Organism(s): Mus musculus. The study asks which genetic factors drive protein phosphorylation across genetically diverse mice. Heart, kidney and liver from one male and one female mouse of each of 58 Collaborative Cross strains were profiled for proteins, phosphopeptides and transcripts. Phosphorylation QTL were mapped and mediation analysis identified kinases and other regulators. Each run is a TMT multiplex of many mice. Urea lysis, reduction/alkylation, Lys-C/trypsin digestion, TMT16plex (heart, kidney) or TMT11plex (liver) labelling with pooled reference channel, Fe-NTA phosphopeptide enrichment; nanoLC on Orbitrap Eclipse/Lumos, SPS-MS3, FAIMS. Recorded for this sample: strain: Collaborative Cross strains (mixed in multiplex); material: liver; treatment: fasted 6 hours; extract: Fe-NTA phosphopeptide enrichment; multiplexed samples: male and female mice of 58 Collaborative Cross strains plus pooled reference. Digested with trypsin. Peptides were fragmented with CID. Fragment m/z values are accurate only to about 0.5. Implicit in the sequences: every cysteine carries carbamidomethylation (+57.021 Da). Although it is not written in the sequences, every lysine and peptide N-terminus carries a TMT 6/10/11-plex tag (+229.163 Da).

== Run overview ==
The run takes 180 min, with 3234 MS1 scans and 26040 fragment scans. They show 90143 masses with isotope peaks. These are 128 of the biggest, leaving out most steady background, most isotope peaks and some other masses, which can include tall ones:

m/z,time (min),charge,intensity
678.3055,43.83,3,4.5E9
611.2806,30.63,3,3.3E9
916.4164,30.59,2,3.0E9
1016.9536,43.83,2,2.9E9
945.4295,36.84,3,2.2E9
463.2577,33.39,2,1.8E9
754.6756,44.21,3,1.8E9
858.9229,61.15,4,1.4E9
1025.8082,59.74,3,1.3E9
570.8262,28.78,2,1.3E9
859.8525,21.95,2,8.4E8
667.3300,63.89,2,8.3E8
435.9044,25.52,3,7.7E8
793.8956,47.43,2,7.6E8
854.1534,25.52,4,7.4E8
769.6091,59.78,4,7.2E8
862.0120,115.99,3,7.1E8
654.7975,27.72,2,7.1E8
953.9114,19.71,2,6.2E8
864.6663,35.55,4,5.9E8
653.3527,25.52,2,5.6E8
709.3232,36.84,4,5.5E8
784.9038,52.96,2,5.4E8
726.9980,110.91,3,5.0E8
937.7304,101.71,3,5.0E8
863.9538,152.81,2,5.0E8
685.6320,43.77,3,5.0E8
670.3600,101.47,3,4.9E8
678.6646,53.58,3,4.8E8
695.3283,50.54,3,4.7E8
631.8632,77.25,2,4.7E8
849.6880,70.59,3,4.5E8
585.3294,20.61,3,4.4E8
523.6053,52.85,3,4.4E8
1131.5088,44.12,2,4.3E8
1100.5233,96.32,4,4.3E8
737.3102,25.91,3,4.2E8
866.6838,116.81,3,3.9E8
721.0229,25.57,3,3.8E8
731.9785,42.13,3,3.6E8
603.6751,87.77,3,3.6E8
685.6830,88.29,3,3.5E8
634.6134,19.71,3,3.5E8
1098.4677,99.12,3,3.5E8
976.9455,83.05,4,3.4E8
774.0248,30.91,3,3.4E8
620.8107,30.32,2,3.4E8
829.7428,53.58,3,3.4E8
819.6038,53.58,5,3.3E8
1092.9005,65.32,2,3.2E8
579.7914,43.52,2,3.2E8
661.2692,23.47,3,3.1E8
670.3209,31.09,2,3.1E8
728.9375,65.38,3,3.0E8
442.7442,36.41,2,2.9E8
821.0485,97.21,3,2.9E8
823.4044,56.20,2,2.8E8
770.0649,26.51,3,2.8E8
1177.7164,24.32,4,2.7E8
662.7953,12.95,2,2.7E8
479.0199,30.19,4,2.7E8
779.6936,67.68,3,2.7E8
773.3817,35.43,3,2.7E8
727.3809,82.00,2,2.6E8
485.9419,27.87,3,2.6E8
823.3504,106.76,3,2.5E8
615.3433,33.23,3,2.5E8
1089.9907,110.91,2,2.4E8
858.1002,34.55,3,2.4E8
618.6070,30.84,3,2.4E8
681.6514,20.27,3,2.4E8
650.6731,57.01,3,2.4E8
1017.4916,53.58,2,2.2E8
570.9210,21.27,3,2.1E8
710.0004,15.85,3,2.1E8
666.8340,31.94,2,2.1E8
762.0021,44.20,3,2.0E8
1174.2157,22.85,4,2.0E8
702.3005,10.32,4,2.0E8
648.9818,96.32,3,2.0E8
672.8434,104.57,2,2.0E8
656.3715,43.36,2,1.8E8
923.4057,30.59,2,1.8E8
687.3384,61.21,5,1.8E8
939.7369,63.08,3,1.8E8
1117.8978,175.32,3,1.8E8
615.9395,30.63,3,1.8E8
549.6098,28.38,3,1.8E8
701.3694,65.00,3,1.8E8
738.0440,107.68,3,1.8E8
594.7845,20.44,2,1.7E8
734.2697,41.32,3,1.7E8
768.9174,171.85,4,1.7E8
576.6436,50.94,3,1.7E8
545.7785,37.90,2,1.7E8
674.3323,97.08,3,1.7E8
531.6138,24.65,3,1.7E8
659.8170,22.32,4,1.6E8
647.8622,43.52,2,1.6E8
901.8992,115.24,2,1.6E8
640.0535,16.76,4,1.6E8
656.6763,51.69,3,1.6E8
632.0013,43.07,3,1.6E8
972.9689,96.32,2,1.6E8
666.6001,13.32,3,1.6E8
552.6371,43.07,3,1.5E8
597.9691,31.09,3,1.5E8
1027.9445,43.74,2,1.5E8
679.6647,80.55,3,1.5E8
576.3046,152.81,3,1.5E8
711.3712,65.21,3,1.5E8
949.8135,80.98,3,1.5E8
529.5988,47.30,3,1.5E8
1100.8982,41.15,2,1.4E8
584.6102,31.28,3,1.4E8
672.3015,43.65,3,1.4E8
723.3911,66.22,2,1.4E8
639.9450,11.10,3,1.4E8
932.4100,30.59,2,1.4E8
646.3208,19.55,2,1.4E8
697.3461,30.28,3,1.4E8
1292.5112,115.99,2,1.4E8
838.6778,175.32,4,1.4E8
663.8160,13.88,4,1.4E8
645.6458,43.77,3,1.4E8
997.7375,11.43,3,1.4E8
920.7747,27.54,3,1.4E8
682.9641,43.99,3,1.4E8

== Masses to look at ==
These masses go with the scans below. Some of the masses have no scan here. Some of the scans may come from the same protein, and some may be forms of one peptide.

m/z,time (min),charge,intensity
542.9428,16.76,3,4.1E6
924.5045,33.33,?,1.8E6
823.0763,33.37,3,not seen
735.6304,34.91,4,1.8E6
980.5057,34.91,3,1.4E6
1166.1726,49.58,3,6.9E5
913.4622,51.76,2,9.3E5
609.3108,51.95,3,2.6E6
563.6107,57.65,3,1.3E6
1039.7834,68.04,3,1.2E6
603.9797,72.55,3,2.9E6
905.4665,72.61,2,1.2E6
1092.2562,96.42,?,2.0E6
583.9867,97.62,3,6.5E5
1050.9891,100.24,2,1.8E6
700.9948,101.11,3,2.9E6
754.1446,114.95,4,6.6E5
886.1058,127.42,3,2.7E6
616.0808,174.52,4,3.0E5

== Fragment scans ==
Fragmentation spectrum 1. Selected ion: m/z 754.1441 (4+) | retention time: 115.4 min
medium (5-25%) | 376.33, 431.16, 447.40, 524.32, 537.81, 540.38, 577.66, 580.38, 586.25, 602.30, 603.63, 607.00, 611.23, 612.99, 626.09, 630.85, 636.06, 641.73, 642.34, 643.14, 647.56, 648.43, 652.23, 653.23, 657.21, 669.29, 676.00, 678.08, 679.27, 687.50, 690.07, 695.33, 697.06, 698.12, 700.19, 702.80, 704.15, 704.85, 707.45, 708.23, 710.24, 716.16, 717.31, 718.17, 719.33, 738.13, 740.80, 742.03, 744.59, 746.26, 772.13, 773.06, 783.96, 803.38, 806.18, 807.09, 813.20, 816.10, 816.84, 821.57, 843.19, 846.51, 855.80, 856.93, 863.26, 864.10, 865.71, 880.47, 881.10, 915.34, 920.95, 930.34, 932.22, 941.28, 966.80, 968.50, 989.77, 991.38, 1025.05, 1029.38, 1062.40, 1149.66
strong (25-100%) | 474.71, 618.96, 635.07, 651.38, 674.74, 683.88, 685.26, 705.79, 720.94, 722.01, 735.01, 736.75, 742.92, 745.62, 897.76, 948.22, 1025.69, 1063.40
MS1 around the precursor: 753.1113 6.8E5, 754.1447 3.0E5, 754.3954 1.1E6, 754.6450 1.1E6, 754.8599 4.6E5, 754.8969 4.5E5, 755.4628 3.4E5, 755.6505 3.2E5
Possible peptides:
#1 KFGS[Phospho]LTLPEESHSAQGASVVFQR (15%)
#2 KFGSLTLPEES[Phospho]HSAQGASVVFQR (15%)
#3 KFGSLT[Phospho]LPEESHSAQGASVVFQR (15%)
#4 KFGSLTLPEESHS[Phospho]AQGASVVFQR (10%)
#5 another sequence or form (45%)
The peaks do not settle the modification site.
Protein: Regulator of microtubule dynamics protein 2 (Rmdn2, Q8BSE0), if the peptide is right
Ion assignments (first sequence): b13-98^3+ at 618.96 | y5 at 648.43 | b13^3+ at 651.38 | b15-98^3+ at 685.26 | y13^2+ at 687.50 | b16^3+ at 736.75 | y11 at 1149.66

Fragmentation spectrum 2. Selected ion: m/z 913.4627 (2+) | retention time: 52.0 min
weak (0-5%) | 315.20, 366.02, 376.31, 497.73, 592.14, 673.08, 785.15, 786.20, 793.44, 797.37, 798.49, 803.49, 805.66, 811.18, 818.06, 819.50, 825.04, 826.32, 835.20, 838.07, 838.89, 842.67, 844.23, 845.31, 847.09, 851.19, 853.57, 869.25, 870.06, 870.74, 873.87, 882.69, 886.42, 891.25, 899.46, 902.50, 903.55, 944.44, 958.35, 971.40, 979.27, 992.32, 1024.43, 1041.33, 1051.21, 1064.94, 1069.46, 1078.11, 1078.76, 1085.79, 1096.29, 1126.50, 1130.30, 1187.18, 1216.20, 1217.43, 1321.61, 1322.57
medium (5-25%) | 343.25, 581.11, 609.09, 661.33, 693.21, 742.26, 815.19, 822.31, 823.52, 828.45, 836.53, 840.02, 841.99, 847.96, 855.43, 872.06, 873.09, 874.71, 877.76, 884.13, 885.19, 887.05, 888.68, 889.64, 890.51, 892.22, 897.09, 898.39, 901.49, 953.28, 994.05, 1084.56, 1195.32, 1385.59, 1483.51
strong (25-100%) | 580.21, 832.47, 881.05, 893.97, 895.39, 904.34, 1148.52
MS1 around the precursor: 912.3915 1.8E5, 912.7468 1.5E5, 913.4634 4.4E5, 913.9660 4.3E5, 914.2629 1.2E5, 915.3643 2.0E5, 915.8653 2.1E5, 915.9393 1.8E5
Possible peptides:
#1 LPAS[Phospho]PGPGTM[Oxidation]SEK (99%)
Protein: Ptms protein (Ptms, Q66JR8)
Ion assignments: a1 at 315.20 | b1 at 343.25 | y1 at 376.31 | b4-98 at 580.21 | b4-98 isotope at 581.11 | y12-98^2+ at 693.21 | y12^2+ at 742.26 | b6 at 832.47 | b8-98 at 888.68 | b8-98 isotope at 889.64 | parent-18^2+ at 904.34 | b9-18 at 1069.46 | y9 at 1148.52 | b11 at 1321.61 | b11 isotope at 1322.57 | y12-98 at 1385.59

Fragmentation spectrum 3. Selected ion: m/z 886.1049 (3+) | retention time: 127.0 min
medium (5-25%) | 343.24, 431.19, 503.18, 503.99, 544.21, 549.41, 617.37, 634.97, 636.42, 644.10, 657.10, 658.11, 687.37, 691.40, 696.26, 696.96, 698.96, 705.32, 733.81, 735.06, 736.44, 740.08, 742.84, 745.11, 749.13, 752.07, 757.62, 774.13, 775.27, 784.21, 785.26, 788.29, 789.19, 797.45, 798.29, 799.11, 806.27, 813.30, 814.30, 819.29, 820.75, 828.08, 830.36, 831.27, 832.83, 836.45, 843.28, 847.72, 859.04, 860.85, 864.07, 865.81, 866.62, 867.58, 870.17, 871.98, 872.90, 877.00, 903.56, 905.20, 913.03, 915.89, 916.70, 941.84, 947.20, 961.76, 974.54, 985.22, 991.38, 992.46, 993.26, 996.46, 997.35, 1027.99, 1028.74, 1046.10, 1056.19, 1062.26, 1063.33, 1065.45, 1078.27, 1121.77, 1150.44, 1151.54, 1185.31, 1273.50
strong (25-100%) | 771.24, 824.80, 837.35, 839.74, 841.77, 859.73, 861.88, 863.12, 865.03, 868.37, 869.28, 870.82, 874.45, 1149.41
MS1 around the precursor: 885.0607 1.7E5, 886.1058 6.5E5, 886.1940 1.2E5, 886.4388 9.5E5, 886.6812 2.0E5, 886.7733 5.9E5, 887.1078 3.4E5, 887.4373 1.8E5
Possible peptides:
#1 FGS[Phospho]LTLPEESHSAQGASVVFQR (75%)
#2 FGSLT[Phospho]LPEESHSAQGASVVFQR (20%)
The peaks do not settle the modification site.
Protein: Regulator of microtubule dynamics protein 2 (Rmdn2, Q8BSE0)
Ion assignments (first sequence): y13^2+ at 687.37 | b11-98^2+ at 705.32 | y6 at 735.06 | y14-18^2+ at 742.84 | b11-18^2+ at 745.11 | b13-98^2+ at 784.21 | y7 at 806.27 | b6-98 at 830.36 | b6-98 isotope at 831.27 | y16^2+ at 865.03 | b15-98^2+ at 877.00 | y9 at 991.38 | y9 isotope at 992.46 | y10 at 1062.26 | y11 at 1149.41 | y11 isotope at 1150.44 | b9-98 at 1185.31

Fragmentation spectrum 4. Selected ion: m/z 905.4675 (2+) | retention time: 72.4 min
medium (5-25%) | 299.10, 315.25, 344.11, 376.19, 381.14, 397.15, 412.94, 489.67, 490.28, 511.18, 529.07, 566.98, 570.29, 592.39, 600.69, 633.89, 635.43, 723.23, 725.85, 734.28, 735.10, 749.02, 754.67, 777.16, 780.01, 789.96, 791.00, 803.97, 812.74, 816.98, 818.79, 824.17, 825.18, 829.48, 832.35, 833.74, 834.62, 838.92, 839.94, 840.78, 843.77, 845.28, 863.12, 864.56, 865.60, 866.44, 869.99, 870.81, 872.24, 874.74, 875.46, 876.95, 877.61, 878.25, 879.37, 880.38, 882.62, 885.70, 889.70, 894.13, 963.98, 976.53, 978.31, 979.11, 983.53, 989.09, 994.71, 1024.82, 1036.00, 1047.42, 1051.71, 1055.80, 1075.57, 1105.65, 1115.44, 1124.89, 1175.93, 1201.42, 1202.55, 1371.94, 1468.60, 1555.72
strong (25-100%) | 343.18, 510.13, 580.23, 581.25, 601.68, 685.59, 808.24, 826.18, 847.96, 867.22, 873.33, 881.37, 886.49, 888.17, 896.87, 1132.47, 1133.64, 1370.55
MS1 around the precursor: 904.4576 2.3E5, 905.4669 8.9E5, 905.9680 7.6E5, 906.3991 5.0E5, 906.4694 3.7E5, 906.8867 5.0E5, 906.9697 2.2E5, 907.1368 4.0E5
Against scan 2, this peptide measures about 15.99 Da lighter. Recurring here: that scan's b1, b6 and y1. Moved by the same mass: scan 2's y9 to 1132.47.
Possible peptides:
#1 LPAS[Phospho]PGPGTMSEK (99%)
Protein: Ptms protein (Ptms, Q66JR8)
Ion assignments: a1 at 315.25 | b1 at 343.18 | y1 at 376.19 | y7^2+ at 489.67 | y9^2+ at 566.98 | b4-98 at 580.23 | y3 at 592.39 | y12-98^2+ or y11^2+ at 685.59 | y4 at 723.23 | b6-98 or y12^2+ at 734.28 | b6 at 832.35 | y6 at 881.37 | parent-18^2+ at 896.87 | y7 at 978.31 | y9-17 at 1115.44 | y9 at 1132.47 | y10-98 at 1201.42 | y10-98 isotope at 1202.55 | y11 at 1370.55

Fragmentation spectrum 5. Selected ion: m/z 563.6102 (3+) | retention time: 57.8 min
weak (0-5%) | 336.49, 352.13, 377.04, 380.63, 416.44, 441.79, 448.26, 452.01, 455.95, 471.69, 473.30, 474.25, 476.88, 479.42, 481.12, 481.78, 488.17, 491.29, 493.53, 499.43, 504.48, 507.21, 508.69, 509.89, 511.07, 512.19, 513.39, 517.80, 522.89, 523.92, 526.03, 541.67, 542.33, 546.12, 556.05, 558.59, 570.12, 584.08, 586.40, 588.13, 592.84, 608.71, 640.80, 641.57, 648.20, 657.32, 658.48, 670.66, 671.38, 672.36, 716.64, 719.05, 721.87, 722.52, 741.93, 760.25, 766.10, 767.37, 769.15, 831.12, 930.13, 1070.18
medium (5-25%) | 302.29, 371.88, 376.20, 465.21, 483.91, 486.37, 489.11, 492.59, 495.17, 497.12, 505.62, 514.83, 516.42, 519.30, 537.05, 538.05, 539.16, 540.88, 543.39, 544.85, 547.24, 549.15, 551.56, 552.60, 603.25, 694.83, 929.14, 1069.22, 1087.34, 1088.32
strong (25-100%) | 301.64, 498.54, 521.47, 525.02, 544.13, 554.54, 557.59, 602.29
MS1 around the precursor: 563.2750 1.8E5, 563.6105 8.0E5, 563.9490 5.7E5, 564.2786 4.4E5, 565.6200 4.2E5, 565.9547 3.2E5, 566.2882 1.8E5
Possible peptides:
#1 QMS[Phospho]LCGTPEK (99%)
Protein: Ubiquitin carboxyl-terminal hydrolase 24 (Usp24, B1AY13)
Ion assignments: y3^2+ at 301.64 | y5-18^2+ at 371.88 | y1 at 376.20 | y1 isotope at 377.04 | b2 at 489.11 | b7-98^2+ at 495.17 | b7^2+ at 544.13 | parent-18^3+ at 557.59 | y3 at 602.29 | y3 isotope at 603.25 | b4-98 at 671.38 | b4 at 769.15 | b7 at 1087.34 | b7 isotope at 1088.32

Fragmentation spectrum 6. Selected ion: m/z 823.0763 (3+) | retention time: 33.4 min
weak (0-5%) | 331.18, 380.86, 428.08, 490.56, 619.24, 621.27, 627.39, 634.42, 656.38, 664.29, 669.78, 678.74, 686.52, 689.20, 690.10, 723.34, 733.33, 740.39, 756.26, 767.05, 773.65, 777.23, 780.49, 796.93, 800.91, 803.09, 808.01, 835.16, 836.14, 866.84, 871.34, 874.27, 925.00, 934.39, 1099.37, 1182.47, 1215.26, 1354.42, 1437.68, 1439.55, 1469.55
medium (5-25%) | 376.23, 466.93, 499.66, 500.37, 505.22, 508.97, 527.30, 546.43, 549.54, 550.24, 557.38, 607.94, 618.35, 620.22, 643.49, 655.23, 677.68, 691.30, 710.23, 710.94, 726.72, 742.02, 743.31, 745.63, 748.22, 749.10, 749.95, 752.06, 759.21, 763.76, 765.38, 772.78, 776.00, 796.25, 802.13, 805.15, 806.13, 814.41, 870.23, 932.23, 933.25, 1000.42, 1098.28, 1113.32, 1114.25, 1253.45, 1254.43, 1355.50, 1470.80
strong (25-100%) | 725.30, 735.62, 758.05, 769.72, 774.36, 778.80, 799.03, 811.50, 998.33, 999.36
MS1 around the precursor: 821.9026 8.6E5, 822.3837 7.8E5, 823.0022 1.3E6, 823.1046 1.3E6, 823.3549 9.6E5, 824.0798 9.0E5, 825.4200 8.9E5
Possible peptides:
#1 TPVQSQQPSATT[Phospho]PSGADEK (98%)
Protein: 26S proteasome non-ATPase regulatory subunit 2 (Psmd2, Q8VDM4)
Ion assignments: b1 at 331.18 | y1 at 376.23 | b2 at 428.08 | y7^2+ at 466.93 | b7^2+ at 499.66 | y2 at 505.22 | b3 at 527.30 | y9^2+ at 607.94 | b10-18^2+ at 618.35 | y3 at 620.22 | y3 isotope at 621.27 | y10^2+ at 643.49 | b4 at 655.23 | b11^2+ or y11-18^2+ at 677.68 | y4 at 691.30 | b5-17 at 725.30 | y12-17^2+ or y12-18^2+ at 726.72 | y12^2+ at 735.62 | y5 at 748.22 | y13^2+ at 799.03 | b14-98^2+ at 811.50 | y14-98^2+ at 814.41 | y6 at 835.16 | b6 at 870.23 | b6 isotope at 871.34 | y7 at 932.23 | b17-98^2+ at 933.25 | b7 at 998.33 | b7 isotope at 999.36 | y8 at 1113.32 | b9 at 1182.47 | b10 at 1253.45 | b12-98 at 1437.68 | y12 at 1469.55

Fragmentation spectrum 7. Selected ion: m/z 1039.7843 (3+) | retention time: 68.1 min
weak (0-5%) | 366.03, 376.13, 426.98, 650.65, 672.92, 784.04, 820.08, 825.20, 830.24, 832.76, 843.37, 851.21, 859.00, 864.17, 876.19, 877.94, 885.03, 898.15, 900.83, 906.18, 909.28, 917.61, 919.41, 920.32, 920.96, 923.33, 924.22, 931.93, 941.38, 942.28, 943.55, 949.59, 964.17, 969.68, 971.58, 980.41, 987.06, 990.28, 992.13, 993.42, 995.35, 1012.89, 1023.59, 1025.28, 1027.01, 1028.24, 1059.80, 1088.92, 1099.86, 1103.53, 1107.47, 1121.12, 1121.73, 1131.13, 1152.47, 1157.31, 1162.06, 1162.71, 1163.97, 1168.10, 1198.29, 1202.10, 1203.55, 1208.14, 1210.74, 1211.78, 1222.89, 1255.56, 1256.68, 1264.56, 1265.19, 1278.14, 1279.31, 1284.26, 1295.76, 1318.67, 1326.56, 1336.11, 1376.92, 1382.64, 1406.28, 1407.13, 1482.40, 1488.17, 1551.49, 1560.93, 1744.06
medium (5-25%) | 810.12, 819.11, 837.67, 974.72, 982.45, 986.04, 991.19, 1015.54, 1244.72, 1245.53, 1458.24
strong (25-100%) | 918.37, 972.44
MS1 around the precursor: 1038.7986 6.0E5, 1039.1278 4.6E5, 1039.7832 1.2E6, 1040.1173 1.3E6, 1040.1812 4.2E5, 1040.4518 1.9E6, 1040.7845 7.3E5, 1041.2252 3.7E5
Possible peptides: unassigned

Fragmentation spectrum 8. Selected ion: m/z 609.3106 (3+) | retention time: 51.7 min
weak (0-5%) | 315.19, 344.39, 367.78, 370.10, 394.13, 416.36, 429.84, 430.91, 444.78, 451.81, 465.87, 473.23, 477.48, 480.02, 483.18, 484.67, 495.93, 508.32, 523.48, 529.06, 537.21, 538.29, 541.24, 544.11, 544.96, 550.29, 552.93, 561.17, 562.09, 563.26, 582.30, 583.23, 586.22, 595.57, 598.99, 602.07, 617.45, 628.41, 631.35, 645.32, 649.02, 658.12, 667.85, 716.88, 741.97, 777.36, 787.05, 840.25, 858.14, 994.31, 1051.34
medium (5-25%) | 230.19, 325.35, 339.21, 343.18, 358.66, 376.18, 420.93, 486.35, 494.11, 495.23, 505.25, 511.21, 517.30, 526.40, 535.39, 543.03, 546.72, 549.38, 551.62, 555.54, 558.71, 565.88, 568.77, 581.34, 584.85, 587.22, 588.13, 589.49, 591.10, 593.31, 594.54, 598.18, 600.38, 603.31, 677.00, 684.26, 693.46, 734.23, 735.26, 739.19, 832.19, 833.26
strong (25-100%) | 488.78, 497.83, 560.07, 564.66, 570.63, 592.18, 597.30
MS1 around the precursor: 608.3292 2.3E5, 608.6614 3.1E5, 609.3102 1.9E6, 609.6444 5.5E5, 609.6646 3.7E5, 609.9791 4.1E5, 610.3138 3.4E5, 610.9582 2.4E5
Same neutral mass as scan 2, in a different charge state and at about the same time. Shared peaks include scan 2's b1, b6 and y1.
Possible peptides:
#1 LPAS[Phospho]PGPGTM[Oxidation]SEK (99%)
Protein: Ptms protein (Ptms, Q66JR8)
Ion assignments: b1 at 343.18 | y1 at 376.18 | a3 at 483.18 | y7-18^2+ at 488.78 | y7^2+ at 497.83 | y2 at 505.25 | b3 at 511.21 | y8^2+ at 526.40 | y3 at 592.18 | y3 isotope at 593.31 | y10^2+ at 658.12 | b12-98^2+ at 677.00 | b6-98 or y12-17^2+ at 734.23 | y4 at 739.19 | b6 at 832.19 | b6 isotope at 833.26 | y5 at 840.25 | y7 at 994.31 | y8 at 1051.34

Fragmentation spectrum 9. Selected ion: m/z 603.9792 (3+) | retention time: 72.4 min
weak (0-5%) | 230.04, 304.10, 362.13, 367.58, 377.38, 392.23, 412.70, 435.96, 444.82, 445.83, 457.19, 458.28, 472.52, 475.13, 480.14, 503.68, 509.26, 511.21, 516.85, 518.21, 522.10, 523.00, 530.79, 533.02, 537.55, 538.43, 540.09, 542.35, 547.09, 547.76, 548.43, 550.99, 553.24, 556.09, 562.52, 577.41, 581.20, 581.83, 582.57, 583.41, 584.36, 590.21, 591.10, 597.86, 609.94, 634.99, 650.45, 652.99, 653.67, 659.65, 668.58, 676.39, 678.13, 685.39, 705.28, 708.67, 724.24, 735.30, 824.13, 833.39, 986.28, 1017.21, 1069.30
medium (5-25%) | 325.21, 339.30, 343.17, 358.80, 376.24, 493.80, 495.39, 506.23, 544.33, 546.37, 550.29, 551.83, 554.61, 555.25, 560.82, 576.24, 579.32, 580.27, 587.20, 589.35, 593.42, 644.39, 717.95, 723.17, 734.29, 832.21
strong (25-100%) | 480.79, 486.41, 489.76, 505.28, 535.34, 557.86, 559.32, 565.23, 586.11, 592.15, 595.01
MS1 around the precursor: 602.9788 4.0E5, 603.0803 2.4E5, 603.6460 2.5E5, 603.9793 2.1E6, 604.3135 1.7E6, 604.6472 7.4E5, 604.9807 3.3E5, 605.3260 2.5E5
The same neutral mass as scan 4, in a different charge state and at about the same time. The peaks in common include that scan's b1, b6, y1, y3, y4 and y7^2+.
Possible peptides:
#1 LPAS[Phospho]PGPGTMSEK (99%)
Protein: Ptms protein (Ptms, Q66JR8)
Ion assignments: b1 at 343.17 | y1 at 376.24 | y1 isotope at 377.38 | y7-18^2+ at 480.79 | y7^2+ at 489.76 | b9-98^2+ at 495.39 | y2 at 505.28 | y2 isotope at 506.23 | b3 at 511.21 | b9-18^2+ at 535.34 | b9^2+ at 544.33 | y9-18^2+ at 557.86 | b10-98^2+ at 560.82 | b4-98 at 580.27 | b4-98 isotope at 581.20 | y3 at 592.15 | b4 at 678.13 | y4 at 723.17 | y4 isotope at 724.24 | y12^2+ or b6-98 at 734.29 | b6 at 832.21 | b6 isotope at 833.39 | b8 at 986.28

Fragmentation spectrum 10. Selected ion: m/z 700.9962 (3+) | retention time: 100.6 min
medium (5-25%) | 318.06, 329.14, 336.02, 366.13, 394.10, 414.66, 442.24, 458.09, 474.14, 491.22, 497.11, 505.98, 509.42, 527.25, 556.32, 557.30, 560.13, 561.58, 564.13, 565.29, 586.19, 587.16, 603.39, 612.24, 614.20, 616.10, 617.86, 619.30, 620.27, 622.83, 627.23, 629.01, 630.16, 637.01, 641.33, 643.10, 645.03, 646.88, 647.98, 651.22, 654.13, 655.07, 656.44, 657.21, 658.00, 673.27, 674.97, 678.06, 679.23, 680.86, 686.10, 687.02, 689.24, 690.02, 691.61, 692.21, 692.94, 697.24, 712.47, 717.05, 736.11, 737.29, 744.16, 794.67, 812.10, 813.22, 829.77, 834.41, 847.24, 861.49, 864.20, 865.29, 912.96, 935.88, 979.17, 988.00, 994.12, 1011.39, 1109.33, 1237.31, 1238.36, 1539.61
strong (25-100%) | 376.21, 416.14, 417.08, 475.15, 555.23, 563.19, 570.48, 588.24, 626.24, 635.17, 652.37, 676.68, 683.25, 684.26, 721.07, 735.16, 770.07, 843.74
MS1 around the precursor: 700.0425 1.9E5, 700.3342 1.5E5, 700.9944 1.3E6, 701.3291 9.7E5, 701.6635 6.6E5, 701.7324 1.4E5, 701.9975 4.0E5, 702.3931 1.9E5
Possible peptides:
#1 VLLAADS[Phospho]EEEGDFPSGR (99%)
Protein: Mediator of DNA damage checkpoint protein 1 (Mdc1, Q5PSV9)
Ion assignments: b1 at 329.14 | y4 at 416.14 | y4 isotope at 417.08 | b2 at 442.24 | y9^2+ at 497.11 | b8-98^2+ at 505.98 | a3 at 527.25 | b3 at 555.23 | y10^2+ at 561.58 | y5 at 563.19 | b9-98^2+ at 570.48 | b9^2+ at 619.30 | b4 at 626.24 | b10-98^2+ at 635.17 | y11^2+ at 645.03 | y6 at 678.06 | b10^2+ at 684.26 | y13-98^2+ at 689.24 | b5 at 697.24 | b11^2+ at 712.47 | b12-98^2+ at 721.07 | y7 at 735.16 | b12^2+ at 770.07 | b13-18^2+ at 834.41 | b13^2+ at 843.74 | y8-17 at 847.24 | y8 at 864.20 | b9 at 1237.31

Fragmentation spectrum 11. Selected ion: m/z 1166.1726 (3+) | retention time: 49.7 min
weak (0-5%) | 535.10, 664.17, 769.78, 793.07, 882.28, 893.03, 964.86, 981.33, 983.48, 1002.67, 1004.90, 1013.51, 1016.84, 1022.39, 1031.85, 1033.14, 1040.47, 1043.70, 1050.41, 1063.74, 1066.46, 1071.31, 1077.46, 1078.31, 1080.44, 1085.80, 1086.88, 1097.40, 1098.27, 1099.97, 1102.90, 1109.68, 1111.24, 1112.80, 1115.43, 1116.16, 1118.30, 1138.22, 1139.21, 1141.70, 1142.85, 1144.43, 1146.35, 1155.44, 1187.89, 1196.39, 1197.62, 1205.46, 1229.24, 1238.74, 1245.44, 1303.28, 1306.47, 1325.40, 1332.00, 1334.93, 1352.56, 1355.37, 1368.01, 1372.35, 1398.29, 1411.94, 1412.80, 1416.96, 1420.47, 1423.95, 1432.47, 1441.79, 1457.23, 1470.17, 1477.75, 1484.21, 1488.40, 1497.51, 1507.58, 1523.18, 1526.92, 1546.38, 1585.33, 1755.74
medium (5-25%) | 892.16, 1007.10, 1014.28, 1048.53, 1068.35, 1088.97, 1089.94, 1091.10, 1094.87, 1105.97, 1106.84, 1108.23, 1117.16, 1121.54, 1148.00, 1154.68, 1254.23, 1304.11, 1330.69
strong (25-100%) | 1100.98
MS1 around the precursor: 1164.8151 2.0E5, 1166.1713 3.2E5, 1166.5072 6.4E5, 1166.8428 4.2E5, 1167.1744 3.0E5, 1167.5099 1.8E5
Possible peptides:
#1 SQPQVLVEQSQSASGRDS[Phospho]DT[Phospho]DVEEESSGR (75%)
#2 SQPQVLVEQSQS[Phospho]ASGRDSDT[Phospho]DVEEESSGR (10%)
#3 SQPQVLVEQSQSAS[Phospho]GRDSDT[Phospho]DVEEESSGR (5%)
The peaks do not settle the modification site.
Protein: Mediator of DNA damage checkpoint protein 1 (Mdc1, Q5PSV9)
Ion assignments (first sequence): y5 at 535.10 | y6 at 664.17 | y8 at 892.16 | y8 isotope at 893.03 | b7 at 981.33 | y9 at 1007.10 | b17^2+ at 1014.28 | b18-98^2+ at 1048.53 | b18-17^2+ or b18-18^2+ at 1088.97 | b18^2+ at 1097.40 | b19-98^2+ at 1105.97 | y20-17^2+ at 1121.54 | b20-98^2+ at 1196.39 | y11-98 at 1205.46 | b22^2+ at 1352.56 | y12-98 at 1372.35 | b23^2+ at 1416.96

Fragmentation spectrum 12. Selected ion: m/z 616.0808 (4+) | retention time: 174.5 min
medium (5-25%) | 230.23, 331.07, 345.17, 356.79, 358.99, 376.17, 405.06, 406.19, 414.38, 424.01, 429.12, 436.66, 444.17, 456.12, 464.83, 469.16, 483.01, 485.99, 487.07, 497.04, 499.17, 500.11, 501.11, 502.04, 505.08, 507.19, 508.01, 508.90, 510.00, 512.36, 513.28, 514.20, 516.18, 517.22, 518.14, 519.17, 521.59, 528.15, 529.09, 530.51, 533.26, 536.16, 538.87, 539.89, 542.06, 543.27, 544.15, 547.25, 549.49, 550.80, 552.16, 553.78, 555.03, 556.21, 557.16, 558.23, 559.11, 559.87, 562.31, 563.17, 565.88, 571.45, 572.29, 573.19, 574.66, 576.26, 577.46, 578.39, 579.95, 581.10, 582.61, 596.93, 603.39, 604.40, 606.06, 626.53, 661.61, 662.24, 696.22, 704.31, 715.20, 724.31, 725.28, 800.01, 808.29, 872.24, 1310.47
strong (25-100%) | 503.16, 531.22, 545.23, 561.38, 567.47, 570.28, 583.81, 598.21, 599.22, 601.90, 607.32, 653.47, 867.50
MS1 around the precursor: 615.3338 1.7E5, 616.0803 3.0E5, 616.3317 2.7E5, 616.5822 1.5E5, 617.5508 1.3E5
Possible peptides:
#1 TIS[Phospho]AQDTLAYATALLNEK (80%)
#2 TISAQDT[Phospho]LAYATALLNEK (10%)
#3 another sequence or form (10%)
The peaks do not settle the modification site.
Protein: Ubiquitin carboxyl-terminal hydrolase 24 (Usp24, B1AY13)
Ion assignments (first sequence): b1 at 331.07 | y1 at 376.17 | b2 at 444.17 | y8^2+ at 545.23 | b9-98^2+ at 557.16 | b9-18^2+ at 596.93 | b9^2+ at 606.06 | y9^2+ at 626.53 | y10^2+ at 662.24 | b12-98^2+ at 724.31 | b13-18^2+ at 800.01

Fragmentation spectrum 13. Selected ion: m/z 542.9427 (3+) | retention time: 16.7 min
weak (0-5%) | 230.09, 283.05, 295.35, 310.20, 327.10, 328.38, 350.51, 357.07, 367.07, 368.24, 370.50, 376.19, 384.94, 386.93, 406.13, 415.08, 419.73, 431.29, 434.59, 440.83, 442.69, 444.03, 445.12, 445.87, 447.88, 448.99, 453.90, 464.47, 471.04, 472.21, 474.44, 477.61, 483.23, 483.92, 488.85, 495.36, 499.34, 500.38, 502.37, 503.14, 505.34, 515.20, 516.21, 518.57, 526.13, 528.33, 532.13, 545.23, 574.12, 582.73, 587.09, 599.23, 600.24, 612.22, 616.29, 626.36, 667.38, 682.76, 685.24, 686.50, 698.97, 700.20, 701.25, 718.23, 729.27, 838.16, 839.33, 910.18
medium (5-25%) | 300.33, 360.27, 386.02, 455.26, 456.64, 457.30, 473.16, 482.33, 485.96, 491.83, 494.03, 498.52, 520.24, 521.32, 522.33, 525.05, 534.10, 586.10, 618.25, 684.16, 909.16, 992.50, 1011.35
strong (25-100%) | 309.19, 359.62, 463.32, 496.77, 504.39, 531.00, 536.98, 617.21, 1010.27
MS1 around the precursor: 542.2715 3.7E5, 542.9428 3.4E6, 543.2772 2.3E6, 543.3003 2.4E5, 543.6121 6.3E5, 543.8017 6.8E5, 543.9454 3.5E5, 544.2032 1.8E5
Possible peptides:
#1 GSET[Phospho]PGATPGSK (70%)
#2 GS[Phospho]ETPGATPGSK (30%)
The peaks do not settle the modification site.
Protein: Splicing factor 3B subunit 1 (Sf3b1, Q99NB9)
Ion assignments (first sequence): y4^2+ at 309.19 | y5^2+ at 359.62 | y1 at 376.19 | b7-98^2+ at 406.13 | b6^2+ at 419.73 | b7^2+ at 455.26 | b8-98^2+ at 456.64 | y2 at 463.32 | y2 isotope at 464.47 | y8^2+ at 472.21 | b8-18^2+ at 496.77 | y3 at 520.24 | b10-98^2+ at 534.10 | parent-18^3+ at 536.98 | b4-98 at 586.10 | b4-98 isotope at 587.09 | y4-18 at 599.23 | y4-18 isotope at 600.24 | y4 at 617.21 | y4 isotope at 618.25 | b4 at 684.16 | b4 isotope at 685.24 | b6 at 838.16 | b6 isotope at 839.33 | b7 at 909.16 | b7 isotope at 910.18 | b8 at 1010.27 | b8 isotope at 1011.35

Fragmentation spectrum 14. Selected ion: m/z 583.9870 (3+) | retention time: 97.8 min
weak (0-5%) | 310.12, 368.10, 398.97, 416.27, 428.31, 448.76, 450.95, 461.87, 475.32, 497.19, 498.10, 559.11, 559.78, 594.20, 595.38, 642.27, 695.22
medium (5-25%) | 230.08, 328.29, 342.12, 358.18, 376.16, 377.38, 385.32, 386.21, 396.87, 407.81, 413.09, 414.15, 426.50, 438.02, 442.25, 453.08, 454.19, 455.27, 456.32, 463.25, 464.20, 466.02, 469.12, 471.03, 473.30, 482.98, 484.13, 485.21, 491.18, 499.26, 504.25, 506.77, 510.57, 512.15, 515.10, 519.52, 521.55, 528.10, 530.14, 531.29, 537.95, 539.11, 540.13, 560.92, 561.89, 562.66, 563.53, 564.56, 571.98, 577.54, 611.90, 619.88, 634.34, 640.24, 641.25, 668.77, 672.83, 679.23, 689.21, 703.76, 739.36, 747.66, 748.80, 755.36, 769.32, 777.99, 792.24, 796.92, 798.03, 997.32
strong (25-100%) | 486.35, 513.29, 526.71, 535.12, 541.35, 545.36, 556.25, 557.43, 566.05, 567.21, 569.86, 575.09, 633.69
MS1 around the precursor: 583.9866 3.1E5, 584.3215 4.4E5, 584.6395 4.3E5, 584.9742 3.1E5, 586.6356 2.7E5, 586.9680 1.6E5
Possible peptides:
#1 SS[Phospho]IRVEEIIPAAR (95%)
#2 S[Phospho]SIRVEEIIPAAR (5%)
The peaks do not settle the modification site.
Protein: Ubiquitin carboxyl-terminal hydrolase 24 (Usp24, B1AY13)
Ion assignments (first sequence): b4-98^2+ at 328.29 | b4^2+ at 377.38 | b2-98 at 386.21 | y4 at 414.15 | b6-98^2+ at 442.25 | b2 at 484.13 | b3-98 or y9^2+ at 499.26 | b7-98^2+ at 506.77 | b7^2+ at 556.25 | y10^2+ at 577.54 | b9-98^2+ at 619.88 | y11^2+ at 633.69 | b12-98^2+ at 739.36 | y7 at 769.32

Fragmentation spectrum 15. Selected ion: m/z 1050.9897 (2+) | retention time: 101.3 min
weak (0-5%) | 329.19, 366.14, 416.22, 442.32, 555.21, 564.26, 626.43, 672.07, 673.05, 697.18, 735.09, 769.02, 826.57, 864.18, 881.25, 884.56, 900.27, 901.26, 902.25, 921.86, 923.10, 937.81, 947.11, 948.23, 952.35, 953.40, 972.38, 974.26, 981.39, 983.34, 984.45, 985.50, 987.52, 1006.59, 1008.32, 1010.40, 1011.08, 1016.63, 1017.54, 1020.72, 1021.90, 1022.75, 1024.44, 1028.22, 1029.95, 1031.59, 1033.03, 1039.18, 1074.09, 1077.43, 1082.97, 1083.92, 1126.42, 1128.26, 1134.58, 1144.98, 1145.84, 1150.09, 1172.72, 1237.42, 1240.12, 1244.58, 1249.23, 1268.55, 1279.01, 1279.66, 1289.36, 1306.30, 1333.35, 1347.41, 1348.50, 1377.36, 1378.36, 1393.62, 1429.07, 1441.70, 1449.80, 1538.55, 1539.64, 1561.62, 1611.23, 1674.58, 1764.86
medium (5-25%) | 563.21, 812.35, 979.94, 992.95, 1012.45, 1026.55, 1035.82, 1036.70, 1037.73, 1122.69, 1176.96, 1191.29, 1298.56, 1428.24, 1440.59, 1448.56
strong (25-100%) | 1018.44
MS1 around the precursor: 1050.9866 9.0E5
Same neutral mass as scan 10, at another charge. Recurring here: that scan's b2, b3, b4, y5 and y7.
Possible peptides:
#1 VLLAADS[Phospho]EEEGDFPSGR (99%)
Protein: Mediator of DNA damage checkpoint protein 1 (Mdc1, Q5PSV9)
Ion assignments: b2 at 442.32 | b3 at 555.21 | y5 at 563.21 | y5 isotope at 564.26 | b4 at 626.43 | y7 at 735.09 | b6 at 812.35 | b7-98 at 881.25 | b8-98 at 1010.40 | y10 at 1122.69 | y11-98 at 1191.29 | b10-98 at 1268.55 | y11 at 1289.36 | y12-98 at 1306.30 | y13-98 at 1377.36 | y13-98 isotope at 1378.36 | b12-98 at 1440.59 | b12-98 isotope at 1441.70 | y14-98 at 1448.56 | b12 at 1538.55 | b12 isotope at 1539.64 | y15-98 at 1561.62 | y16-98 at 1674.58

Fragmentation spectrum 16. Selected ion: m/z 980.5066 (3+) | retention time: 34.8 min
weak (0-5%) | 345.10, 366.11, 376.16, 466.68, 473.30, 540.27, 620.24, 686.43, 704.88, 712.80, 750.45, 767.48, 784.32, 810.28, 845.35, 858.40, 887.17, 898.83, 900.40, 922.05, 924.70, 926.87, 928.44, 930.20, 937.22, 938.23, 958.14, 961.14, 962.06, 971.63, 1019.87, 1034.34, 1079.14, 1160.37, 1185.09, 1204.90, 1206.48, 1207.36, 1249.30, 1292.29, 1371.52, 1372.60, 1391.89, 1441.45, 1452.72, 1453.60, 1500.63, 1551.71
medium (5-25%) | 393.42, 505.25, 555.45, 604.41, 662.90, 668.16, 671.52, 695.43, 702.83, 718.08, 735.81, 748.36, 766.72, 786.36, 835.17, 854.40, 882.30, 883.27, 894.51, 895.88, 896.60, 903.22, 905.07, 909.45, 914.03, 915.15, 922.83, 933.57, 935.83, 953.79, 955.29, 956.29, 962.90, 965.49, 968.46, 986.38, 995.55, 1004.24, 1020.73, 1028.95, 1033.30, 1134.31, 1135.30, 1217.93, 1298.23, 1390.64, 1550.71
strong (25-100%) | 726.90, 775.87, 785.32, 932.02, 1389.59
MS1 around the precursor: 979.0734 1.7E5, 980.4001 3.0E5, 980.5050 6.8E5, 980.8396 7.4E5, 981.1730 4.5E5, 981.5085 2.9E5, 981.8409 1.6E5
Compared with scan 6, this peptide measures about 472.29 Da heavier. Shared peaks include scan 6's y1, y2, y3, y5, y6 and y7.
Possible peptides:
#1 DKT[Phospho]PVQSQQPSATTPSGADEK (90%)
#2 DKTPVQS[Phospho]QQPSATTPSGADEK (5%)
The peaks do not settle the modification site.
Protein: 26S proteasome non-ATPase regulatory subunit 2 (Psmd2, Q8VDM4)
Ion assignments (first sequence): b1 at 345.10 | y1 at 376.16 | b3-98^2+ at 393.42 | y2 at 505.25 | b6^2+ at 604.41 | y3 at 620.24 | b8-98^2+ at 662.90 | y12^2+ at 695.43 | b9-98^2+ at 726.90 | y5 at 748.36 | b9^2+ at 775.87 | b3-98 at 785.32 | b3-98 isotope at 786.36 | y6 at 835.17 | b12-98^2+ at 854.40 | b4-98 at 882.30 | b12-18^2+ at 894.51 | b13-98^2+ at 905.07 | y7 at 932.02 | b13^2+ at 953.79 | b14-98^2+ at 955.29 | y18^2+ at 1028.95 | y8 at 1033.30 | y8 isotope at 1034.34 | y9 at 1134.31 | y9 isotope at 1135.30 | b18^2+ at 1160.37 | b19^2+ at 1217.93 | y12 at 1389.59 | y12 isotope at 1390.64 | b9-98 at 1452.72 | b9-98 isotope at 1453.60 | b9 at 1550.71 | b9 isotope at 1551.71

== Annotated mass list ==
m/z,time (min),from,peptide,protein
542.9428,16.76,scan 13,GSET[Phospho]PGATPGSK (site uncertain),Sf3b1
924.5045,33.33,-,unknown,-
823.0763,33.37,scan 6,TPVQSQQPSATT[Phospho]PSGADEK,Psmd2
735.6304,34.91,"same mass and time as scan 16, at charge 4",DKT[Phospho]PVQSQQPSATTPSGADEK (site uncertain),Psmd2
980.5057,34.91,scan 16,DKT[Phospho]PVQSQQPSATTPSGADEK (site uncertain),Psmd2
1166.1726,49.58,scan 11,SQPQVLVEQSQSASGRDS[Phospho]DT[Phospho]DVEEESSGR (site uncertain),Mdc1
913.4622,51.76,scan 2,LPAS[Phospho]PGPGTM[Oxidation]SEK,Ptms
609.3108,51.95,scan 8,LPAS[Phospho]PGPGTM[Oxidation]SEK,Ptms
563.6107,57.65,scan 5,QMS[Phospho]LCGTPEK,Usp24
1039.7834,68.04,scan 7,unknown,-
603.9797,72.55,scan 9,LPAS[Phospho]PGPGTMSEK,Ptms
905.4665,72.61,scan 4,LPAS[Phospho]PGPGTMSEK,Ptms
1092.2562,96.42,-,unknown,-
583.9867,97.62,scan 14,SS[Phospho]IRVEEIIPAAR (site uncertain),Usp24
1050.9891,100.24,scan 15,VLLAADS[Phospho]EEEGDFPSGR,Mdc1
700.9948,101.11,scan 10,VLLAADS[Phospho]EEEGDFPSGR,Mdc1
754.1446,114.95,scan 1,KFGS[Phospho]LTLPEESHSAQGASVVFQR (only a guess),"Rmdn2, if the peptide is right"
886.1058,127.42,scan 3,FGS[Phospho]LTLPEESHSAQGASVVFQR (site uncertain),Rmdn2
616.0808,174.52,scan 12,TIS[Phospho]AQDTLAYATALLNEK (site uncertain),Usp24

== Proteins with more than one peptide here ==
- Scans 5, 12 and 14: 3 peptides of Ubiquitin carboxyl-terminal hydrolase 24 (Usp24, B1AY13). These scans cover residues 1280-1289, 1301-1313 and 2556-2573 of its 2617 residues.
- Scans 6 and 16: 2 peptides of 26S proteasome non-ATPase regulatory subunit 2 (Psmd2, Q8VDM4). These scans cover residues 7-27 of its 908 residues.
- Scans 10, 11 and 15: 2 peptides of Mediator of DNA damage checkpoint protein 1 (Mdc1, Q5PSV9). These scans cover residues 162-178 and 425-453 of its 1707 residues.